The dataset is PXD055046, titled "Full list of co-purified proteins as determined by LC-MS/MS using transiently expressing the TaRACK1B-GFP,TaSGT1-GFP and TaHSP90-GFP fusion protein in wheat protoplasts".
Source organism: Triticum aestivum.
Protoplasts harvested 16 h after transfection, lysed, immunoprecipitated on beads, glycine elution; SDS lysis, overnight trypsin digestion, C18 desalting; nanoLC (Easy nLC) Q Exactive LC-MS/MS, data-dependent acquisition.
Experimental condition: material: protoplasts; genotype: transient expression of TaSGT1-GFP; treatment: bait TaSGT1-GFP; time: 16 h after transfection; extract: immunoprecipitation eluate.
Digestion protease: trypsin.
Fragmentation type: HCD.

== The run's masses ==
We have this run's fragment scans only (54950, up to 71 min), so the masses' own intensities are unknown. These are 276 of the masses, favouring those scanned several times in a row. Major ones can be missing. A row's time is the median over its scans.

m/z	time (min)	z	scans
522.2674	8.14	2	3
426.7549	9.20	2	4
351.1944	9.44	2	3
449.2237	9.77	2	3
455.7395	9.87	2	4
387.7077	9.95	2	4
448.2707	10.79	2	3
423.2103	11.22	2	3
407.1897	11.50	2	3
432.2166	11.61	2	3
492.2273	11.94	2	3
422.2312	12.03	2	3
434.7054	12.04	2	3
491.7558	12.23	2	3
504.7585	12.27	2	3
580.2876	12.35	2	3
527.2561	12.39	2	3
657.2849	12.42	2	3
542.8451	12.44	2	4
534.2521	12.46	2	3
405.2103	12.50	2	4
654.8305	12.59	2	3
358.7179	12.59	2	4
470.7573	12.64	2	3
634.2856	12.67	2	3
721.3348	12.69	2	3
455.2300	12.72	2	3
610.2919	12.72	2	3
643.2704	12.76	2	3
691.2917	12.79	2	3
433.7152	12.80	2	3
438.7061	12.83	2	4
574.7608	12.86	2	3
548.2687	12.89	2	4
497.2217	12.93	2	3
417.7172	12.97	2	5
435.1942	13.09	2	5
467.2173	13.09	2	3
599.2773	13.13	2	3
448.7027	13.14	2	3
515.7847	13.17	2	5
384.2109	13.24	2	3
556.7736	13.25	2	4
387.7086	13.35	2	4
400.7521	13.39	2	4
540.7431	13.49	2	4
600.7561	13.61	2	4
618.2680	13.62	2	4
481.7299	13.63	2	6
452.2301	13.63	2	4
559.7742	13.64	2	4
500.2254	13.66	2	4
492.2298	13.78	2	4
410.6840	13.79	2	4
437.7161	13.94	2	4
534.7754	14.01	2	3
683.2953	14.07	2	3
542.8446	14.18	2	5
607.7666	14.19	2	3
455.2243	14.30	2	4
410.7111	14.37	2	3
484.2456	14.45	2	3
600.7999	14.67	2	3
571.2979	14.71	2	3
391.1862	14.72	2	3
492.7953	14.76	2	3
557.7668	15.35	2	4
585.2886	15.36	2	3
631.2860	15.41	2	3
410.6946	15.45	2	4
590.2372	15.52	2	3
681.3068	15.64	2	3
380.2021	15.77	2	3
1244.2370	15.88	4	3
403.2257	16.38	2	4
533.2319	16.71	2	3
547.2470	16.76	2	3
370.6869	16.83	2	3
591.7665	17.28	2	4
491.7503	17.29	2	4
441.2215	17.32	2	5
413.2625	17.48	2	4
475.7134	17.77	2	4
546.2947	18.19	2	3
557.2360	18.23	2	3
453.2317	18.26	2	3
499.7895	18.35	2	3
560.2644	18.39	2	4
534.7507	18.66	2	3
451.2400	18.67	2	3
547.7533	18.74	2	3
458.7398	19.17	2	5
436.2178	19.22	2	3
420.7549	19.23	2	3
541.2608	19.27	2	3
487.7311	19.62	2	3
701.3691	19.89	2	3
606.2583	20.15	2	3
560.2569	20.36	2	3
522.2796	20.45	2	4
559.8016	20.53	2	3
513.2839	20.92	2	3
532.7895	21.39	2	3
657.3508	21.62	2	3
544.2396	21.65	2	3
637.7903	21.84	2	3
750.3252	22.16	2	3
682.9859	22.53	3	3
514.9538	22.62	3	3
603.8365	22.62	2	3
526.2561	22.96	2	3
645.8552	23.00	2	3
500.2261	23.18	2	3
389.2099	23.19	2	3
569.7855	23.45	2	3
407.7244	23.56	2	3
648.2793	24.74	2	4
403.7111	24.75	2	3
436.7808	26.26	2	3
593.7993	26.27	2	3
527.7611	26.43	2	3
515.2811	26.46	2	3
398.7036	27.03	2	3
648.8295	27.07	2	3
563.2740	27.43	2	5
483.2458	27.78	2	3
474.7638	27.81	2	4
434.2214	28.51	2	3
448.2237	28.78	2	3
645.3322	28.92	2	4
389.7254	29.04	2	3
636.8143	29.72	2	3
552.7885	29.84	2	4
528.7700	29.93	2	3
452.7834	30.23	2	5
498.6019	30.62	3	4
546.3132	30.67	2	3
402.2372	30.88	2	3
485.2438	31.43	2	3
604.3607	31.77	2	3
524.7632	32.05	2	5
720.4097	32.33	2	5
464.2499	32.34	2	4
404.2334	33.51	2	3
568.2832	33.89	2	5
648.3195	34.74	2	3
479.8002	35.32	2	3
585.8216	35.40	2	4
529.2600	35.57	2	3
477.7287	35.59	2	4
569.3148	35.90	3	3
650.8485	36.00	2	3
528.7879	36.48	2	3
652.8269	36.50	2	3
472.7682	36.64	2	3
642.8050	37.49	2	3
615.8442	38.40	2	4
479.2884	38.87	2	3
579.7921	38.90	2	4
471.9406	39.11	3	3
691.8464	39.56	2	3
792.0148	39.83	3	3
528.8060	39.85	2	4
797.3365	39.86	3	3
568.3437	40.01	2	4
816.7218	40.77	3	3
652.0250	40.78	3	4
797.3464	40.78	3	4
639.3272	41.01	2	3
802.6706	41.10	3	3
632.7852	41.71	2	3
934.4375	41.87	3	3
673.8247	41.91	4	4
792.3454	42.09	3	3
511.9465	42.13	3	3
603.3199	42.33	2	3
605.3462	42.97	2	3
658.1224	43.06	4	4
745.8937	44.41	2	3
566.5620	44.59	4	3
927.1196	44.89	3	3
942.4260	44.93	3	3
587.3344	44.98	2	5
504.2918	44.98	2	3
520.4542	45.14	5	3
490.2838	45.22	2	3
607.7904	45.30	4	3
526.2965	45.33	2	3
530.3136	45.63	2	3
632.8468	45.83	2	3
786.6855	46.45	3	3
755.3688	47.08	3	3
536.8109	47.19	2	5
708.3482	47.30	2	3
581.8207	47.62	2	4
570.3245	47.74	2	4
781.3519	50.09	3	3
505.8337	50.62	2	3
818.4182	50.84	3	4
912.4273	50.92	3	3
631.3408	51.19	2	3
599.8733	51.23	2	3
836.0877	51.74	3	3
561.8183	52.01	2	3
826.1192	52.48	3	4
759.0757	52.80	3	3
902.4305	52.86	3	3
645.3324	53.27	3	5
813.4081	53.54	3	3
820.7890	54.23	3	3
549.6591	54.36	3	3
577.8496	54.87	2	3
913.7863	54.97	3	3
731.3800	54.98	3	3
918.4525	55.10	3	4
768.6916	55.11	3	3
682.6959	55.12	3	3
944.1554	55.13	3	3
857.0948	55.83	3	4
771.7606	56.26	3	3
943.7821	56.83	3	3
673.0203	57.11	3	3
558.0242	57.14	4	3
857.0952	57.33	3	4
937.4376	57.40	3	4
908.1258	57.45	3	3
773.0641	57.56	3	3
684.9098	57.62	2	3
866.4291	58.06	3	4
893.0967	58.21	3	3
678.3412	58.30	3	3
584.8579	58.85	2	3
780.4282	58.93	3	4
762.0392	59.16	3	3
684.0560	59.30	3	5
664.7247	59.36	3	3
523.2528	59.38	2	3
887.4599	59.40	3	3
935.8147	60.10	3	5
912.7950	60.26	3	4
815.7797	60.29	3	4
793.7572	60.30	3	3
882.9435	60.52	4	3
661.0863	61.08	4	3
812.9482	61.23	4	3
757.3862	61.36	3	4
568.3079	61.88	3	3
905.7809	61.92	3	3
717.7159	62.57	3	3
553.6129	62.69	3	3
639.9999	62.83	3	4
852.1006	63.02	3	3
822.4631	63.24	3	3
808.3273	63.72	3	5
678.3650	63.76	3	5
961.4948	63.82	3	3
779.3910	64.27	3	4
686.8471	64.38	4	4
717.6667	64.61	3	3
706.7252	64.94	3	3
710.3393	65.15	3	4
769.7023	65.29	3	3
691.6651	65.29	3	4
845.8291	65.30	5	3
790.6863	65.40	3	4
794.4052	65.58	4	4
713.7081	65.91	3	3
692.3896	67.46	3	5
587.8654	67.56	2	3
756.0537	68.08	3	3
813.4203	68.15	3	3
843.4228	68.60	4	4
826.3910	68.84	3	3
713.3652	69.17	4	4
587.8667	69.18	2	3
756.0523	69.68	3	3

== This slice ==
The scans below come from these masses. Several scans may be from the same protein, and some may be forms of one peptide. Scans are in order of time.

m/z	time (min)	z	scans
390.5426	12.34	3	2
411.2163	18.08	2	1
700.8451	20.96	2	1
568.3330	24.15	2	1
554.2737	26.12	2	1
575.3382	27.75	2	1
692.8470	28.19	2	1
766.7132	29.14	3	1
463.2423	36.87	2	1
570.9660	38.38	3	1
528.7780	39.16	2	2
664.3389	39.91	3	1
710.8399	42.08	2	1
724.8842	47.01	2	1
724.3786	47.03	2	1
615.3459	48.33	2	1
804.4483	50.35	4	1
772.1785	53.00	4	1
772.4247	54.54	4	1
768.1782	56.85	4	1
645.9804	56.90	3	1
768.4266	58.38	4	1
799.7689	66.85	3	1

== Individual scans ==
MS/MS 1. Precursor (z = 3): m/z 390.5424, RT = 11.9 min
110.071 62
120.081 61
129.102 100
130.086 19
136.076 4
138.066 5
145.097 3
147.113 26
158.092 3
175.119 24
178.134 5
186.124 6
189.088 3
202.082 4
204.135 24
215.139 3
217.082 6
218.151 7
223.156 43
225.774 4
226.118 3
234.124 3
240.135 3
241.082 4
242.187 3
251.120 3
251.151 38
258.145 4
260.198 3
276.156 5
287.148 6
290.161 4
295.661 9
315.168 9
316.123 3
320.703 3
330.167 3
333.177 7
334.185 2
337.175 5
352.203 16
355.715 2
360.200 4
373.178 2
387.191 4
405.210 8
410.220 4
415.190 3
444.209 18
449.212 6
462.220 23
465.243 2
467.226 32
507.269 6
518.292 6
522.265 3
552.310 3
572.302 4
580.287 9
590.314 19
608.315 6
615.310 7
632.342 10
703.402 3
What each peak is:
147.113	y1 +K
204.135	y2 +G
333.177	y3 +E
462.220	y4 +E
590.314	y5 +K
295.661	y5^2
703.402	y6 +L
251.151	b2 +HI
352.203	b3 +T
467.226	b4 +D
129.102	y1-18
130.086	y1-17
186.124	y2-18
315.168	y3-18
444.209	y4-18
572.302	y5-18
287.148	y5-17^2
334.185	b3-18
449.212	b4-18
410.220	b7-18^2
223.156	a2
189.088	TD-28 internal
215.139	IT internal
217.082	TD internal
240.135	KE-18 internal
242.187	LK internal
258.145	KE internal
330.167	ITD internal
387.191	KEE internal
110.071	Imm-H
Peptide candidates:
  HITDLKEEGK (confidence 50%)
  HLTDLKEEGK (confidence 50%)
Leucine and isoleucine cannot be told apart here.

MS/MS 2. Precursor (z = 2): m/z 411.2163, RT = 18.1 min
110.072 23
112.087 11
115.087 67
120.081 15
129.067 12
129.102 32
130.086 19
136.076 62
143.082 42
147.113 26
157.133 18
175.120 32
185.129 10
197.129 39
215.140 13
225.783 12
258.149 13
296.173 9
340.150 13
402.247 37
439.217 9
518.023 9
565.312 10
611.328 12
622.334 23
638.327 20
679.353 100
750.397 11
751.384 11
What each peak is:
175.120	y1 +R
402.247	y4 +GGI
565.312	y5 +Y
622.334	y6 +G
679.353	y7 +G
750.397	y8 +A
143.082	b2 +AA
115.087	a2
129.067	AG internal
112.087	Imm-R-17
136.076	Imm-Y
Peptide candidates:
  AAGGYGGIR (confidence 98%)

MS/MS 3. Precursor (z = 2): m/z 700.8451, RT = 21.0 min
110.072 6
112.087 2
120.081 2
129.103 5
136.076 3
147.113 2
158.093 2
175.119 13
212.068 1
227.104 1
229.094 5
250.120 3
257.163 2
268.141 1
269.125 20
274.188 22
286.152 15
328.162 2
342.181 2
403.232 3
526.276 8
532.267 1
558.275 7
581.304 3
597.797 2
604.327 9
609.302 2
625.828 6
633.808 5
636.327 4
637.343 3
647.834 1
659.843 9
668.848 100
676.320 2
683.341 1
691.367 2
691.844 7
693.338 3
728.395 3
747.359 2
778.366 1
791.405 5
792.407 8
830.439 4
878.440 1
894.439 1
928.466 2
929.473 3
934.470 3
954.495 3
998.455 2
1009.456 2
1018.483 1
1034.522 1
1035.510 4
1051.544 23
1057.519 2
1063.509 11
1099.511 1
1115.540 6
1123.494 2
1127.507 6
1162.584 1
What each peak is:
175.119	y1 +R
274.188	y2 +V
403.232	y3 +E
532.267	y4 +E
1018.483	y8
1115.540	y9 +P
558.275	y9^2
636.327	y10^2 +R
286.152	b2 +ER
609.302	b5 +PPE
998.455	b8 +M[Oxidation]LE
1127.507	b9 +E
158.093	y1-17
257.163	y2-17
728.395	y6-64
954.495	y8-64
1051.544	y9-64
526.276	y9-64^2
604.327	y10-64^2
268.141	b2-18
269.125	b2-17
934.470	b8-64
1063.509	b9-64
1162.584	b10-64
581.304	a5
1099.511	a9
668.848	precursor-64^2
691.844	precursor-18^2
112.087	Imm-R-17
Peptide candidates:
  ERPPEM[Oxidation]LEEVR (confidence 99%)

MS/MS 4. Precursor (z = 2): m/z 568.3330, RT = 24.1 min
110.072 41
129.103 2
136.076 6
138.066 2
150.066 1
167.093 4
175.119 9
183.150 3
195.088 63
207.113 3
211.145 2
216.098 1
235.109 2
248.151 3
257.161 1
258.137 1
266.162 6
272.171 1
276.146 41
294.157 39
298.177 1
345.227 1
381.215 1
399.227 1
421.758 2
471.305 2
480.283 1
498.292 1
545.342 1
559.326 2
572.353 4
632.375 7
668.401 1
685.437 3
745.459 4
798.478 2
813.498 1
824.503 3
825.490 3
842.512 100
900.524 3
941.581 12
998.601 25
What each peak is:
175.119	y1 +R
345.227	y3 +AV
545.342	y5 +TV
632.375	y6 +S
745.459	y7 +I
842.512	y8 +P
421.758	y8^2
941.581	y9 +V
998.601	y10 +G
195.088	b2 +HG
294.157	b3 +V
257.161	y2-17
824.503	y8-18
825.490	y8-17
276.146	b3-18
167.093	a2
266.162	a3
559.326	precursor-18^2
183.150	PI-28 internal
211.145	PI internal
298.177	PIS internal
399.227	PIST internal
498.292	PISTV internal
110.072	Imm-H
Peptide candidates:
  HGVPISTVAVR (confidence 99%)

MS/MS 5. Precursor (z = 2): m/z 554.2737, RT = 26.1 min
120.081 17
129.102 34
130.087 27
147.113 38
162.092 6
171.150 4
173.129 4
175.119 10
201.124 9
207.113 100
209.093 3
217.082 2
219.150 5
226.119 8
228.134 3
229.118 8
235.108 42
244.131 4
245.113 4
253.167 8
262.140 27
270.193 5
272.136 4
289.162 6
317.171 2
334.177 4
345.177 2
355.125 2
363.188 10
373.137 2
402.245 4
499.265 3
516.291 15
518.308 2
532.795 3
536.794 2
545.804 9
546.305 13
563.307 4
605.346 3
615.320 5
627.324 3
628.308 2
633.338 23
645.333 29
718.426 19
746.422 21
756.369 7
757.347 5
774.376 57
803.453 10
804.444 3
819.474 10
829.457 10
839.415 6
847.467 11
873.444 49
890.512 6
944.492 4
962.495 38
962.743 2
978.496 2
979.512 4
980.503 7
What each peak is:
175.119	y1 +R
289.162	y2 +N
402.245	y3 +I
516.291	y4 +N
645.333	y5 +E
774.376	y6 +E
873.444	y7 +V
235.108	b2 +SF
334.177	b3 +V
272.136	y2-17
499.265	y4-17
627.324	y5-18
628.308	y5-17
756.369	y6-18
757.347	y6-17
207.113	a2
201.124	VE-28 internal
228.134	NI internal
229.118	VE internal
355.125	EEN-18 internal
373.137	EEN internal
120.081	Imm-F
Peptide candidates:
  SFVEENINR (confidence 99%)

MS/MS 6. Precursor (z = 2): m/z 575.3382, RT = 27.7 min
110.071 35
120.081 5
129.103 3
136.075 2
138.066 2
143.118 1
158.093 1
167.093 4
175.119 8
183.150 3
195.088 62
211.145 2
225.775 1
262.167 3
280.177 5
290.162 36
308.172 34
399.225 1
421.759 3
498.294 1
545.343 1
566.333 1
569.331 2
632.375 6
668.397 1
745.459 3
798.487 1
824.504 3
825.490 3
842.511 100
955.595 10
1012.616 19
What each peak is:
175.119	y1 +R
545.343	y5
632.375	y6 +S
745.459	y7 +I
842.511	y8 +P
421.759	y8^2
955.595	y9 +I
1012.616	y10 +G
195.088	b2 +HG
308.172	b3 +I
158.093	y1-17
824.504	y8-18
825.490	y8-17
498.294	y10-17^2
290.162	b3-18
167.093	a2
280.177	a3
566.333	precursor-18^2
183.150	IP-28 internal
211.145	IP internal
399.225	PIST internal
569.331	PISTVA internal
110.071	Imm-H
Peptide candidates:
  HGIPISTVAVR (confidence 99%)

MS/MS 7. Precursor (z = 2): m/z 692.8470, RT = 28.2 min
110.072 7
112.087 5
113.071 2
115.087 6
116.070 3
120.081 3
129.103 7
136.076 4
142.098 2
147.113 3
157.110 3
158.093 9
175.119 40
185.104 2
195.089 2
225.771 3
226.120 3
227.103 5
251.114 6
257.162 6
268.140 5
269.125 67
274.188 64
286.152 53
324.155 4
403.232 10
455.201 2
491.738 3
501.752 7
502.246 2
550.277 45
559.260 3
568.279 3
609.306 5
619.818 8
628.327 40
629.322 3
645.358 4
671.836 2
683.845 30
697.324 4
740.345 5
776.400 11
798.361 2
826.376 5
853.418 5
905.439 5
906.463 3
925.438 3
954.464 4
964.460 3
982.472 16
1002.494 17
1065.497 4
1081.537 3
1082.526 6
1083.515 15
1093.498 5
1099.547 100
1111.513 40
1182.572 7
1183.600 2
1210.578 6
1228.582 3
Relative to scan 3, the neutral mass is about 16.00 Da lighter. Recurring here: that scan's b2, b5, y1, y2 and y3. Moved by the same mass, divided by the ion's charge: that scan's b8 to 982.472, b9 to 1111.513, y8 to 1002.494, y9 to 1099.547, y9^2 to 550.277.
What each peak is:
175.119	y1 +R
274.188	y2 +V
403.232	y3 +E
645.358	y5 +LE
776.400	y6 +M
905.439	y7 +E
1002.494	y8 +P
501.752	y8^2
1099.547	y9 +P
550.277	y9^2
628.327	y10^2 +R
286.152	b2 +ER
609.306	b5 +PPE
740.345	b6 +M
853.418	b7 +L
982.472	b8 +E
491.738	b8^2
1111.513	b9 +E
1210.578	b10 +V
157.110	y1-18
158.093	y1-17
257.162	y2-17
1081.537	y9-18
1082.526	y9-17
619.818	y10-17^2
268.140	b2-18
269.125	b2-17
964.460	b8-18
1093.498	b9-18
1083.515	a9
683.845	precursor-18^2
227.103	PE internal
324.155	PPE internal
455.201	PPEM internal
568.279	PPEML internal
697.324	PPEMLE internal
112.087	Imm-R-17
Peptide candidates:
  ERPPEMLEEVR (confidence 99%)

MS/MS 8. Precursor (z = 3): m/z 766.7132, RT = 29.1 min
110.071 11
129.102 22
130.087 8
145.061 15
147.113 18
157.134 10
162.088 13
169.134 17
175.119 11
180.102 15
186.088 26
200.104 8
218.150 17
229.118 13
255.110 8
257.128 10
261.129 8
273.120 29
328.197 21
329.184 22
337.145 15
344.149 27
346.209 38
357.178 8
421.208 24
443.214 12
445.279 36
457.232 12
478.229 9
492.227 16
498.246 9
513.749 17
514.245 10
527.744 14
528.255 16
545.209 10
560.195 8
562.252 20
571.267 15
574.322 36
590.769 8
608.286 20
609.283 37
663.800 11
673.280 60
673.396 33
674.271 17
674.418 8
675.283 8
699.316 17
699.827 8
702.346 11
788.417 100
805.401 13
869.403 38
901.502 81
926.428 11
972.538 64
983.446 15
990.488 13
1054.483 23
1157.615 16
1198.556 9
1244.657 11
What each peak is:
147.113	y1 +K
218.150	y2 +A
346.209	y3 +Q
445.279	y4 +V
574.322	y5 +E
673.396	y6 +V
788.417	y7 +D
901.502	y8 +L
972.538	y9 +A
1157.615	y11 +GQ
1244.657	y12 +S
261.129	b2 +IM[Oxidation]
673.280	b5 +M[Oxidation]HQ
337.145	b5^2
869.403	b7 +PV
926.428	b8 +G
983.446	b9 +G
492.227	b9^2
1054.483	b10 +A
527.744	b10^2
571.267	b11^2 +S
663.800	b13^2 +GQ
699.316	b14^2 +A
129.102	y1-18
130.087	y1-17
329.184	y3-17
328.197	y6-18^2
609.283	b5-64
805.401	b7-64
990.488	b10-64
562.252	b11-18^2
590.769	b12-18^2
145.061	SG internal
186.088	GQ internal
200.104	QA internal
229.118	LD internal
255.110	SGQ-18 internal
273.120	SGQ internal
344.149	DVE internal
357.178	EVQ internal
443.214	DVEV internal
457.232	LDVE internal
560.195	M[Oxidation]M[Oxidation]HQ internal
110.071	Imm-H
Peptide candidates:
  IM[Oxidation]M[Oxidation]HQPVGGASGQALDVEVQAK (confidence 99%)

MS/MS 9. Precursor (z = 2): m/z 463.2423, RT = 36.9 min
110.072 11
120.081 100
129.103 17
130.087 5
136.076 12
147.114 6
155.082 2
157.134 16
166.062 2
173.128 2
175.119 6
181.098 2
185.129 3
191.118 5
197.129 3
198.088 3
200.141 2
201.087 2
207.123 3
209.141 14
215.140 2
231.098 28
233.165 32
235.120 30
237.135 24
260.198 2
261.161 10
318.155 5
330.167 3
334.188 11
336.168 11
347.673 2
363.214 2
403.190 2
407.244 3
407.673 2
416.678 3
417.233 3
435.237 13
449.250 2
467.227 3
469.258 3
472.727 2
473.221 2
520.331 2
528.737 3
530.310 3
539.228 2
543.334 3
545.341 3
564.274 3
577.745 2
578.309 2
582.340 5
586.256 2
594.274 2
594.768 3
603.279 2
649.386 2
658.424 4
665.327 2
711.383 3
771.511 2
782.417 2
What each peak is:
231.098	y2 +PD
330.167	y3 +V
467.227	y4 +H
564.274	y5 +P
665.327	y6 +T
261.161	b2 +FL
578.309	b5-18
233.165	a2
197.129	VP internal
207.123	PH-28 internal
209.141	HV-28 internal
215.140	LT internal
235.120	PH internal
237.135	HV internal
318.155	TPH-18 internal
334.188	PHV internal
336.168	TPH internal
435.237	TPHV internal
449.250	LTPH internal
110.072	Imm-H
120.081	Imm-F
Peptide candidates:
  FLTPHVPD (confidence 70%)

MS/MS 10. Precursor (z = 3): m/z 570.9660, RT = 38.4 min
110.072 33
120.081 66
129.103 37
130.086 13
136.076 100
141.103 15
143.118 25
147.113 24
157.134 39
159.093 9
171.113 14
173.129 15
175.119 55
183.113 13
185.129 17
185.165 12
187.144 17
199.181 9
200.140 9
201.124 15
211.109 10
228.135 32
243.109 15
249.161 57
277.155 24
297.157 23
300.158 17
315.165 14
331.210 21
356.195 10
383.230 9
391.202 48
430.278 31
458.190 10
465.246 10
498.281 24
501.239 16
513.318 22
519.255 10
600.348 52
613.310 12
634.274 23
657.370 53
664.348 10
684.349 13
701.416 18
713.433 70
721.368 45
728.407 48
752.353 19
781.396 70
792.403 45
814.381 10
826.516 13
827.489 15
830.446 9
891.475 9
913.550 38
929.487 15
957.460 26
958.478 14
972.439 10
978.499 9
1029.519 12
What each peak is:
175.119	y1 +R
331.210	y3 +GV
430.278	y4 +V
664.348	y6 +SM[Oxidation]
721.368	y7 +G
792.403	y8 +A
891.475	y9 +V
978.499	y10 +S
277.155	b2 +YI
513.318	y5-64
600.348	y6-64
657.370	y7-64
728.407	y8-64
249.161	a2
228.135	VAG internal
315.165	SVAG internal
356.195	LNQ internal
136.076	Imm-Y
Peptide candidates:
  YILNQTSVAGSM[Oxidation]VGVR (confidence 99%)
Likely interfering peptide: QNFDDVLVPADHVSR/3 at m/z 571.28, with b2 243.109, y4 498.281, y5 613.310, y6 684.349, y7 781.396

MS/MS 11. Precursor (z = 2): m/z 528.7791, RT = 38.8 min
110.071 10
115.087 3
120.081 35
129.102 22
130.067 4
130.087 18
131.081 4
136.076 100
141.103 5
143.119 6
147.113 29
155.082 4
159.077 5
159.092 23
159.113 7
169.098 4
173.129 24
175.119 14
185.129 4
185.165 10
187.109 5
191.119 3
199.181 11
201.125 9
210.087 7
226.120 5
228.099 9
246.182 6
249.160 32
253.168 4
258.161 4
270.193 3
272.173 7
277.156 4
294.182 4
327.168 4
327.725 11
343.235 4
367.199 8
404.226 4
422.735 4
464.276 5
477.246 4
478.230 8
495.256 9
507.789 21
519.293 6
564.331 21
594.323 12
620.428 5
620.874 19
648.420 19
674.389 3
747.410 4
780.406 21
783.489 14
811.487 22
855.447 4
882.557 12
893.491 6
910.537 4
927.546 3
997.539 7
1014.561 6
What each peak is:
147.113	y1 +K
367.199	y3 +GY
495.256	y4 +Q
594.323	y5 +V
780.406	y6 +W
893.491	y7 +L
277.156	b2 +YL
129.102	y1-18
130.087	y1-17
477.246	y4-18
478.230	y4-17
249.160	a2
136.076	Imm-Y
159.092	Imm-W
Peptide candidates:
  YLWVQGYK (confidence 95%)

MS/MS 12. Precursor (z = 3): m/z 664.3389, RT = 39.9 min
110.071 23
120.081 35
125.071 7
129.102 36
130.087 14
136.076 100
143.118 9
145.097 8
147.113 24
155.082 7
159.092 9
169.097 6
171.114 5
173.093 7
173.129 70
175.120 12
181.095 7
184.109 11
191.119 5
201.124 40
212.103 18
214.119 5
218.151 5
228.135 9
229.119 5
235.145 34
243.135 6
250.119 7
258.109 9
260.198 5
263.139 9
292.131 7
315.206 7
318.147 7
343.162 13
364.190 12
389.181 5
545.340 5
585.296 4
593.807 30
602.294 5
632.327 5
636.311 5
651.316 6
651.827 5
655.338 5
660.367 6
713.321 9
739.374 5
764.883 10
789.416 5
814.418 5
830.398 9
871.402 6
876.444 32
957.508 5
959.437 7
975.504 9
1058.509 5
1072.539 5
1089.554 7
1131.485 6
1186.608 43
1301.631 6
What each peak is:
147.113	y1 +K
545.340	y4 +ELR
660.367	y5 +D
789.416	y6 +E
876.444	y7 +S
975.504	y8 +V
1089.554	y9 +N
1186.608	y10 +P
593.807	y10^2
1301.631	y11 +D
651.316	y11^2
764.883	y14^2 +GGL
814.418	y15^2 +V
201.124	b2 +TV
364.190	b3 +Y
129.102	y1-18
130.087	y1-17
957.508	y8-18
1072.539	y9-17
585.296	y10-17^2
173.129	a2
143.118	GL-28 internal
171.114	GL internal
184.109	PN-28 internal
212.103	PN internal
214.119	NV internal
228.135	GGL internal
229.119	LD internal
235.145	VY-28 internal
243.135	EL internal
263.139	VY internal
343.162	GGLD internal
136.076	Imm-Y
Peptide candidates:
  TVYVGGLDPNVSEDELRK (confidence 99%)

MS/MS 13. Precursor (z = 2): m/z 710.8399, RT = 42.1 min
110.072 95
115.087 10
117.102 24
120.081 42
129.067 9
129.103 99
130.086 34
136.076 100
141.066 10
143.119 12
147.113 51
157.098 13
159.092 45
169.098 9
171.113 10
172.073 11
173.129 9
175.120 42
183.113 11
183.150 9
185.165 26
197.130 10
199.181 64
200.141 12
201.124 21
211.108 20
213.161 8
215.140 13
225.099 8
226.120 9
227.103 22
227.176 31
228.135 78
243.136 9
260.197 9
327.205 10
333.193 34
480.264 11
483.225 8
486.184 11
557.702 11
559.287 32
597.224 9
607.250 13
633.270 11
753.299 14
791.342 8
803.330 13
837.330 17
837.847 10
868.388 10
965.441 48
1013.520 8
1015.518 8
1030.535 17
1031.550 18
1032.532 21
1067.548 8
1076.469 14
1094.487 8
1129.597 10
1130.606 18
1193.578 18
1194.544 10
What each peak is:
147.113	y1 +K
333.193	y2 +W
480.264	y3 +F
868.388	y7
965.441	y8 +P
483.225	y8^2
1094.487	y9 +E
228.135	b2 +VQ
327.205	b3 +V
129.103	y1-18
130.086	y1-17
1076.469	y9-18
211.108	b2-17
200.141	a2
486.184	PSGED internal
120.081	Imm-F
159.092	Imm-W
Peptide candidates:
  VQVEPSGEDFWK (confidence 99%)

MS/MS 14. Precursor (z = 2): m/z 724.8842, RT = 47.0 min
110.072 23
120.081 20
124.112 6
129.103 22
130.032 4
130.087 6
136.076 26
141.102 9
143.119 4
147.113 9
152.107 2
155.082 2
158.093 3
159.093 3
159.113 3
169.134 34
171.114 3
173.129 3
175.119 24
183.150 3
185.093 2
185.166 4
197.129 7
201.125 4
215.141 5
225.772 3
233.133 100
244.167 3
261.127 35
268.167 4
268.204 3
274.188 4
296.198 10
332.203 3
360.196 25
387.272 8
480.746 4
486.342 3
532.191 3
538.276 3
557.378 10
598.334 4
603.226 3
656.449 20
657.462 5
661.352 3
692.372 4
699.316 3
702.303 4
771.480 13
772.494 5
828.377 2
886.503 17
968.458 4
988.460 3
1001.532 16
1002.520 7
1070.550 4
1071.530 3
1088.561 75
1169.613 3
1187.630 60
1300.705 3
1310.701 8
What each peak is:
175.119	y1 +R
274.188	y2 +V
387.272	y3 +L
486.342	y4 +V
557.378	y5 +A
656.449	y6 +V
771.480	y7 +D
886.503	y8 +D
1001.532	y9 +D
1088.561	y10 +S
1187.630	y11 +V
1300.705	y12 +I
261.127	b2 +M[Oxidation]I
360.196	b3 +V
158.093	y1-17
1070.550	y10-18
1071.530	y10-17
1169.613	y11-18
197.129	b2-64
296.198	b3-64
233.133	a2
332.203	a3
143.119	VA-28 internal
171.114	VA internal
Peptide candidates:
  M[Oxidation]IVSDDDVAVLVR at M+1 (confidence 90%)

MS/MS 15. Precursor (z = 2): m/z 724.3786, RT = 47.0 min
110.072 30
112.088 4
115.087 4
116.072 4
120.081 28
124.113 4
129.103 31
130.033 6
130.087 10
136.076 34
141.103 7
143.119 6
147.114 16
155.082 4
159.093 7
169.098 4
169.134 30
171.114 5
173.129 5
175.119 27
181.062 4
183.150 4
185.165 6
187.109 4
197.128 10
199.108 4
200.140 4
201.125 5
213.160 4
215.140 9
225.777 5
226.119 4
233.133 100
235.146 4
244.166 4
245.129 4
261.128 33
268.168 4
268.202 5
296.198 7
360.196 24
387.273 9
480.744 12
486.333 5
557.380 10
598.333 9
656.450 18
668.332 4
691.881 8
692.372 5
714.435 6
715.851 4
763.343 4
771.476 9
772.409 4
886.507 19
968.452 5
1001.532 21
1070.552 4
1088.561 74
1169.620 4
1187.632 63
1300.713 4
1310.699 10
What each peak is:
175.119	y1 +R
387.273	y3 +LV
557.380	y5 +AV
656.450	y6 +V
771.476	y7 +D
886.507	y8 +D
1001.532	y9 +D
1088.561	y10 +S
1187.632	y11 +V
1300.713	y12 +I
261.128	b2 +M[Oxidation]I
360.196	b3 +V
1070.552	y10-18
1169.620	y11-18
197.128	b2-64
296.198	b3-64
233.133	a2
143.119	VA-28 internal
169.098	VS-18 internal
171.114	VA internal
185.165	IV-28 internal
187.109	VS internal
213.160	IV internal
112.088	Imm-R-17
Peptide candidates:
  M[Oxidation]IVSDDDVAVLVR (confidence 99%)

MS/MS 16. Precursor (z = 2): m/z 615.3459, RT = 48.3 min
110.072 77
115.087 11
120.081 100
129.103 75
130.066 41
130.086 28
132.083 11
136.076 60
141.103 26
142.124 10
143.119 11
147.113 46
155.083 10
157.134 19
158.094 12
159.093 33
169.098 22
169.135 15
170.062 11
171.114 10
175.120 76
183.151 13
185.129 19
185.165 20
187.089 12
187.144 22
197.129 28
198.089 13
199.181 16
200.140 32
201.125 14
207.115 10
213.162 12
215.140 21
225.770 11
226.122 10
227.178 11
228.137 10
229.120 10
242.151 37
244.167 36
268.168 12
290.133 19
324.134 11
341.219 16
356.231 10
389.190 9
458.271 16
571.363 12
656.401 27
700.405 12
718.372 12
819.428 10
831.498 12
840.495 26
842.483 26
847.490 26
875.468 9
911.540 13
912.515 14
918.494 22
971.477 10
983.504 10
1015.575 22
What each peak is:
175.120	y1 +R
458.271	y4 +PVS
571.363	y5 +L
700.405	y6 +E
918.494	y8 +AF
1015.575	y9 +P
215.140	b2 +IT
158.094	y1-17
197.129	b2-18
187.144	a2
120.081	Imm-F
Peptide candidates:
  ITPAFELPVSR (confidence 99%)

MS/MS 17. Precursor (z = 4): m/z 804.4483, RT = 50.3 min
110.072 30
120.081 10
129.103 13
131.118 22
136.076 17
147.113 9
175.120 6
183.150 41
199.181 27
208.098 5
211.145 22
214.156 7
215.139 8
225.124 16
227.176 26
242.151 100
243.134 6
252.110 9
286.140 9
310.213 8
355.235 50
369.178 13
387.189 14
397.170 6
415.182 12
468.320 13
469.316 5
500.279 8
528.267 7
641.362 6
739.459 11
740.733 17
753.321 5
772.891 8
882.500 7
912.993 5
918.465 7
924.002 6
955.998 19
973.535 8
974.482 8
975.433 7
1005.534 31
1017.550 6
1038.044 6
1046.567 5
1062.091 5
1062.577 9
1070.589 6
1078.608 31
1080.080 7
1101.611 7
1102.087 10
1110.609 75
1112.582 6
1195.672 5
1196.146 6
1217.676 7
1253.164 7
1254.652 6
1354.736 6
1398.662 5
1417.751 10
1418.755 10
What each peak is:
147.113	y1 +K
918.465	y7
1017.550	y8 +V
1217.676	y10 +SI
1354.736	y11 +H
955.998	y16^2
1005.534	y17^2 +V
1062.091	y18^2 +I
1110.609	y19^2 +P
740.733	y19^3
1195.672	y21^2 +GI
1253.164	y22^2 +N[Deamidated]
242.151	b2 +LQ
355.235	b3 +I
468.320	b4 +I
882.500	b8
129.103	y1-18
739.459	y6-64
500.279	y8-18^2
924.002	y16-64^2
973.535	y17-64^2
1078.608	y19-64^2
1101.611	y19-18^2
1102.087	y19-17^2
225.124	b2-17
214.156	a2
183.150	IP-28 internal
199.181	II-28 internal
211.145	IP internal
215.139	LE-28 internal
227.176	II internal
243.134	LE internal
286.140	N[Deamidated]GI internal
310.213	PIV internal
415.182	LEN[Deamidated]G internal
110.072	Imm-H
Peptide candidates:
  LQIILEN[Deamidated]GIPIVSNQVQHSIVDM[Oxidation]RPQKK (confidence 85%)

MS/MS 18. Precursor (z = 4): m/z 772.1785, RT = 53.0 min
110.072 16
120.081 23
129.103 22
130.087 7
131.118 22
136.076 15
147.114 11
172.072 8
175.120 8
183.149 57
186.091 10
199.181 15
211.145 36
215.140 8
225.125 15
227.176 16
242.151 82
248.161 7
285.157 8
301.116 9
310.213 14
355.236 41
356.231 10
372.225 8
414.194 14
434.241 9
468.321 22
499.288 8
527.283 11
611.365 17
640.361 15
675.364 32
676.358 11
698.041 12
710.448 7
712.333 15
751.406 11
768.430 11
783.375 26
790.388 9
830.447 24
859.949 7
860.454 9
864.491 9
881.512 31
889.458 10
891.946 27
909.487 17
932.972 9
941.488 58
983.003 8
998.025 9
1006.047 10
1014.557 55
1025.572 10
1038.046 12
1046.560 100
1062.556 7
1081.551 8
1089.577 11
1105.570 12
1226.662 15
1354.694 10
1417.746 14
Against scan 17, the neutral mass is about 129.08 Da lighter. Shared peaks include that scan's b2, b3, b4 and y1.
What each peak is:
147.114	y1 +K
372.225	y3 +PQ
675.364	y5 +M[Oxidation]R
790.388	y6 +D
889.458	y7 +V
1089.577	y9 +SI
1354.694	y11 +QH
891.946	y15^2
941.488	y16^2 +V
998.025	y17^2 +I
1046.560	y18^2 +P
698.041	y18^3
242.151	b2 +LQ
355.236	b3 +I
468.321	b4 +I
710.448	b6 +LE
881.512	b8 +NG
129.103	y1-18
130.087	y1-17
611.365	y5-64
1025.572	y9-64
859.949	y15-64^2
909.487	y16-64^2
932.972	y16-17^2
1014.557	y18-64^2
1038.046	y18-17^2
225.125	b2-17
864.491	b8-17
172.072	NG internal
183.149	IP-28 internal
199.181	II-28 internal
211.145	IP internal
227.176	II internal
285.157	NGI internal
301.116	ENG internal
310.213	PIV internal
110.072	Imm-H
860.454	y15-64^2+i
Peptide candidates:
  LQIILENGIPIVSNQVQHSIVDM[Oxidation]RPQK (confidence 99%)
Likely interfering peptide: RAPSGGADAIGQMFQGPELWTK/3 at m/z 773.05, with y2 248.161, y3 434.241, b9 783.375, y7 830.447, y9 1105.570

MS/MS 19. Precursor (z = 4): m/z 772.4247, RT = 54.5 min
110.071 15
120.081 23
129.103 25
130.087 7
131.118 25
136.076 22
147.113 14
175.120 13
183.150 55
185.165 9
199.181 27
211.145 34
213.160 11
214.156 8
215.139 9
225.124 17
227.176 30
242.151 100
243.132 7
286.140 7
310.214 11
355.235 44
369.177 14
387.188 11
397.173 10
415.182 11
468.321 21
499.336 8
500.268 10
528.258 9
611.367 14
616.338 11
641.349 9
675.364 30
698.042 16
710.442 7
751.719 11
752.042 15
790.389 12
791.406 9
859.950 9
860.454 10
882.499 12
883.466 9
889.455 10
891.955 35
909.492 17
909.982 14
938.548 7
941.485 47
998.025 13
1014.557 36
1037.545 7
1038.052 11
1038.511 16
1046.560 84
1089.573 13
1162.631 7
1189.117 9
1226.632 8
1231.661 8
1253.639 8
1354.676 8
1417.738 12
Against scan 18, the neutral mass is about 0.98 Da heavier. Shared peaks include scan 18's y7, y9, y11, y15^2, y16^2, y17^2, y18^2 and y18^3. Moved by the same mass: that scan's b8 to 882.499.
What each peak is:
147.113	y1 +K
675.364	y5
790.389	y6 +D
889.455	y7 +V
1089.573	y9 +SI
1226.632	y10 +H
1354.676	y11 +Q
791.406	y13^2 +QV
891.955	y15^2 +SN
941.485	y16^2 +V
998.025	y17^2 +I
1046.560	y18^2 +P
698.042	y18^3
1189.117	y21^2 +N[Deamidated]GI
1253.639	y22^2 +E
242.151	b2 +LQ
355.235	b3 +I
468.321	b4 +I
710.442	b6 +LE
882.499	b8 +N[Deamidated]G
129.103	y1-18
130.087	y1-17
611.367	y5-64
387.188	y6-17^2
938.548	y8-64
1162.631	y10-64
859.950	y15-64^2
909.492	y16-64^2
1014.557	y18-64^2
1037.545	y18-18^2
1038.052	y18-17^2
225.124	b2-17
214.156	a2
183.150	IP-28 internal
185.165	IV-28 internal
199.181	II-28 internal
211.145	IP internal
213.160	IV internal
215.139	LE-28 internal
227.176	II internal
243.132	LE internal
286.140	N[Deamidated]GI internal
310.214	PIV internal
415.182	LEN[Deamidated]G internal
110.071	Imm-H
860.454	y15-64^2+i
Peptide candidates:
  LQIILEN[Deamidated]GIPIVSNQVQHSIVDM[Oxidation]RPQK (confidence 90%)

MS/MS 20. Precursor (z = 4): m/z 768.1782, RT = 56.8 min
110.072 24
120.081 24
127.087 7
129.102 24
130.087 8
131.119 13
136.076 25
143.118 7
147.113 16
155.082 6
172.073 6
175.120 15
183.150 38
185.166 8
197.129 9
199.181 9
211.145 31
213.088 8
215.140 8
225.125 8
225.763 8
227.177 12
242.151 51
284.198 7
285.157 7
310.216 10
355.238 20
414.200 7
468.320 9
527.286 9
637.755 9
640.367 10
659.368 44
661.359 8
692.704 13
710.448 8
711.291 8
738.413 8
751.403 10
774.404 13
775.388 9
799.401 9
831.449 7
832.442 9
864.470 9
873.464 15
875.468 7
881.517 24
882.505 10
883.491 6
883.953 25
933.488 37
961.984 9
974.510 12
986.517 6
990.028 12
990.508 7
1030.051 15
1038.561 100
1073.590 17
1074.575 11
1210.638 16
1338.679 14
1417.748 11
Against scan 18, the neutral mass is about 16.00 Da lighter. The peaks in common include scan 18's b2, b3, b4, b6, b8 and y1. Shifted by that mass, divided by the ion's charge: scan 18's y5 to 659.368, y6 to 774.404, y7 to 873.464, y9 to 1073.590, y15^2 to 883.953.
What each peak is:
147.113	y1 +K
659.368	y5
774.404	y6 +D
873.464	y7 +V
1073.590	y9 +SI
1210.638	y10 +H
883.953	y15^2
933.488	y16^2 +V
990.028	y17^2 +I
1038.561	y18^2 +P
692.704	y18^3
242.151	b2 +LQ
355.238	b3 +I
468.320	b4 +I
710.448	b6 +LE
881.517	b8 +NG
129.102	y1-18
130.087	y1-17
1030.051	y18-17^2
225.125	b2-17
172.073	NG internal
183.150	IP-28 internal
199.181	II-28 internal
211.145	IP internal
227.177	II internal
285.157	NGI internal
310.216	PIV internal
414.200	LENG internal
110.072	Imm-H
Peptide candidates:
  LQIILENGIPIVSNQVQHSIVDMRPQK (confidence 99%)

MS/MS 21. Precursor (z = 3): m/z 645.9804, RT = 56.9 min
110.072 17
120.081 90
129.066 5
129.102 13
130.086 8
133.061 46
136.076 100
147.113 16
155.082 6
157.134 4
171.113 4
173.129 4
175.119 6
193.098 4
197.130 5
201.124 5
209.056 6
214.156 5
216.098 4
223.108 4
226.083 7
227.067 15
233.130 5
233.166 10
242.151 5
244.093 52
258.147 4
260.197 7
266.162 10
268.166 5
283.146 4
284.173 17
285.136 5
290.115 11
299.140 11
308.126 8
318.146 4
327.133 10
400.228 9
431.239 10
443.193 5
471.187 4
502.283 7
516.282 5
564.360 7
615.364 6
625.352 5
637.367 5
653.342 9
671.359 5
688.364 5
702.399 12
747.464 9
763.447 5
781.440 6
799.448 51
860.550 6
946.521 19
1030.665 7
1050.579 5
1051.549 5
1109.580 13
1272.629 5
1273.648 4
What each peak is:
147.113	y1 +K
284.173	y2 +H
431.239	y3 +F
502.283	y4 +A
615.364	y5 +L
702.399	y6 +S
799.448	y7 +P
400.228	y7^2
946.521	y8 +F
1109.580	y9 +Y
244.093	b2 +DQ
129.102	y1-18
130.086	y1-17
266.162	y2-18
781.440	y7-18
226.083	b2-18
227.067	b2-17
216.098	a2
171.113	IG internal
173.129	SL-28 internal
201.124	SL internal
214.156	QI-28 internal
242.151	QI internal
258.147	IGS internal
285.136	FH internal
290.115	GSY-18 internal
299.140	YY-28 internal
308.126	GSY internal
327.133	YY internal
471.187	GSYY internal
516.282	PSLAF internal
653.342	PSLAFH internal
110.072	Imm-H
120.081	Imm-F
136.076	Imm-Y
Peptide candidates:
  DQIGSYYYFPSLAFHK (confidence 99%)

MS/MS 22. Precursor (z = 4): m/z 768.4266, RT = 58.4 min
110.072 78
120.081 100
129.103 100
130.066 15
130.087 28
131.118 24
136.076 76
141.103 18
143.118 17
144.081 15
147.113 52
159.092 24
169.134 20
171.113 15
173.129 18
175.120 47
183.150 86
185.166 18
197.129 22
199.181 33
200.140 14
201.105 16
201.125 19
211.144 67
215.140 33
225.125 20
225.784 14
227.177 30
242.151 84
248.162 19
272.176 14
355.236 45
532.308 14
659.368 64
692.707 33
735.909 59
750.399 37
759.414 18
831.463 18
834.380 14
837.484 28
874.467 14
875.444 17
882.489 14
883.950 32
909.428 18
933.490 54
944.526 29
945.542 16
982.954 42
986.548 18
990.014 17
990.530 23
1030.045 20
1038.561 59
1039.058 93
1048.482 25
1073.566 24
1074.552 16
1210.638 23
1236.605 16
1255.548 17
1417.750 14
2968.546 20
Compared with scan 20, this peptide measures about 0.99 Da heavier. Recurring here: that scan's b3, y1, y5, y10, y15^2, y16^2, y18^2 and y18^3.
What each peak is:
147.113	y1 +K
659.368	y5
986.548	y8 +IVD
1210.638	y10 +HS
883.950	y15^2
933.490	y16^2 +V
1038.561	y18^2 +PI
692.707	y18^3
242.151	b2 +LQ
355.236	b3 +I
882.489	b8
129.103	y1-18
130.087	y1-17
875.444	y15-17^2
1030.045	y18-17^2
225.125	b2-17
110.072	Imm-H
1039.058	y18^2+i
Peptide candidates:
  LQIILEN[Deamidated]GIPIVSNQVQHSIVDMRPQK (confidence 65%)
  LQIILENGIPIVSNQVQHSIVDMRPQK at M+1 (confidence 25%)
Deamidation and a 13C precursor both add about 1 Da.

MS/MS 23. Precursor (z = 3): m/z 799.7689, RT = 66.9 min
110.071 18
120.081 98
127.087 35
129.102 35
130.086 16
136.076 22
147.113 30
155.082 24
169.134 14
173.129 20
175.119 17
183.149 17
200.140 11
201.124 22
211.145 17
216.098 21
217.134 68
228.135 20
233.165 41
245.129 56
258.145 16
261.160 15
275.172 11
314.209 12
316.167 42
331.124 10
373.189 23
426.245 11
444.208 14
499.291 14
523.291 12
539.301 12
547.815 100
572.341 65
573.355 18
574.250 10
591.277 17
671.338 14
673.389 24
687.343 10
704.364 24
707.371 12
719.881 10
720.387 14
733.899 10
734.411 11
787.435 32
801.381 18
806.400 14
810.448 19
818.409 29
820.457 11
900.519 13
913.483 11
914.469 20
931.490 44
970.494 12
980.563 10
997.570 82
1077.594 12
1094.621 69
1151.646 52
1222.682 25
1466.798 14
What each peak is:
147.113	y1 +K
275.172	y2 +Q
572.341	y5 +PSL
673.389	y6 +T
787.435	y7 +N
900.519	y8 +L
997.570	y9 +P
499.291	y9^2
1094.621	y10 +P
547.815	y10^2
1151.646	y11 +G
1222.682	y12 +A
1466.798	y14 +PF
733.899	y14^2
261.160	b2 +FL
591.277	b5 +DTN
704.364	b6 +I
818.409	b7 +N
931.490	b8 +I
129.102	y1-18
130.086	y1-17
258.145	y2-17
1077.594	y10-17
539.301	y10-17^2
574.250	b5-17
687.343	b6-17
801.381	b7-17
913.483	b8-18
914.469	b8-17
233.165	a2
127.087	GP-28 internal
155.082	GP internal
173.129	SL-28 internal
183.149	IP-28 internal
200.140	NI-28 internal
201.124	SL internal
211.145	IP internal
216.098	TN internal
217.134	PF-28 internal
228.135	NI internal
245.129	PF internal
316.167	PFA internal
331.124	DTN internal
373.189	PFAG internal
444.208	LDTN internal
523.291	PPLNT internal
120.081	Imm-F
Peptide candidates:
  FLDTNINIPFAGPPLNTPSLQK (confidence 99%)

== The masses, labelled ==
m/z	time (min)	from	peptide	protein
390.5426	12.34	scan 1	HITDLKEEGK (I or L uncertain)	NADP-dependent oxidoreductase domain-containing protein (A0A9R1K8D3)
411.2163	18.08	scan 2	AAGGYGGIR	L-ascorbate oxidase homolog (A0A3B6RQB7)
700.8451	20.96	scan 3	ERPPEM[Oxidation]LEEVR	NADP-dependent oxidoreductase domain-containing protein (A0A9R1K8D3)
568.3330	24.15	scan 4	HGVPISTVAVR	a variant or close relative of NADP-dependent oxidoreductase domain-containing protein (A0A9R1K8D3)
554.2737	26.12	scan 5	SFVEENINR	NADP-dependent oxidoreductase domain-containing protein (A0A9R1K8D3)
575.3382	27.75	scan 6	HGIPISTVAVR	NADP-dependent oxidoreductase domain-containing protein (A0A9R1K8D3)
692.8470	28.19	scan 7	ERPPEMLEEVR	NADP-dependent oxidoreductase domain-containing protein (A0A9R1K8D3)
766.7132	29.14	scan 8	IM[Oxidation]M[Oxidation]HQPVGGASGQALDVEVQAK	ATP-dependent Clp protease proteolytic subunit (A0A3B5Y0N7)
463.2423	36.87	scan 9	FLTPHVPD (uncertain)	ATP-dependent Clp protease proteolytic subunit (A0A3B5Y0N7), if the peptide is right
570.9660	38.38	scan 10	YILNQTSVAGSM[Oxidation]VGVR	NADP-dependent oxidoreductase domain-containing protein (A0A9R1K8D3)
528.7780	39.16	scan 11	YLWVQGYK	Coronatine-insensitive protein 1 (A0A9R1GY54)
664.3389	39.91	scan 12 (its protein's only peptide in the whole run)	TVYVGGLDPNVSEDELRK	RRM domain-containing protein (A0A3B6PN29) (rests on one peptide)
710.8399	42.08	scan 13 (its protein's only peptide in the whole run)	VQVEPSGEDFWK	Threonylcarbamoyl-AMP synthase (A0A9R1NCF3) (rests on one peptide)
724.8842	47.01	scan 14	M[Oxidation]IVSDDDVAVLVR at M+1	Coronatine-insensitive protein 1 (A0A9R1GY54)
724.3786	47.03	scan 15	M[Oxidation]IVSDDDVAVLVR	Coronatine-insensitive protein 1 (A0A9R1GY54)
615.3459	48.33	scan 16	ITPAFELPVSR	Macro domain-containing protein (A0A9R1GVH0)
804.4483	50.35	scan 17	LQIILEN[Deamidated]GIPIVSNQVQHSIVDM[Oxidation]RPQKK	NADP-dependent oxidoreductase domain-containing protein (A0A9R1K8D3)
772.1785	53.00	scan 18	LQIILENGIPIVSNQVQHSIVDM[Oxidation]RPQK	NADP-dependent oxidoreductase domain-containing protein (A0A9R1K8D3)
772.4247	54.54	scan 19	LQIILEN[Deamidated]GIPIVSNQVQHSIVDM[Oxidation]RPQK	NADP-dependent oxidoreductase domain-containing protein (A0A9R1K8D3)
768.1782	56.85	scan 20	LQIILENGIPIVSNQVQHSIVDMRPQK	NADP-dependent oxidoreductase domain-containing protein (A0A9R1K8D3)
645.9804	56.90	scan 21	DQIGSYYYFPSLAFHK	L-ascorbate oxidase homolog (A0A3B6RQB7)
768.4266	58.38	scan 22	LQIILEN[Deamidated]GIPIVSNQVQHSIVDMRPQK (uncertain)	NADP-dependent oxidoreductase domain-containing protein (A0A9R1K8D3)
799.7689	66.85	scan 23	FLDTNINIPFAGPPLNTPSLQK	NADP-dependent oxidoreductase domain-containing protein (A0A9R1K8D3)

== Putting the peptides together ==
- Scans 1, 3, 4, 5, 6, 7, 10, 17, 18, 19, 20, 22 and 23: 9 peptides of NADP-dependent oxidoreductase domain-containing protein (CFC21_053808, A0A9R1K8D3) or of its close relatives.
- Scans 2 and 21: 2 peptides of L-ascorbate oxidase homolog (LOC123149049, A0A3B6RQB7). These scans cover residues 120-144 of its 544 residues.
- Scans 11, 14 and 15: 2 peptides of Coronatine-insensitive protein 1 (CFC21_062184, A0A9R1GY54). These scans cover residues 122-134 and 517-524 of its 586 residues.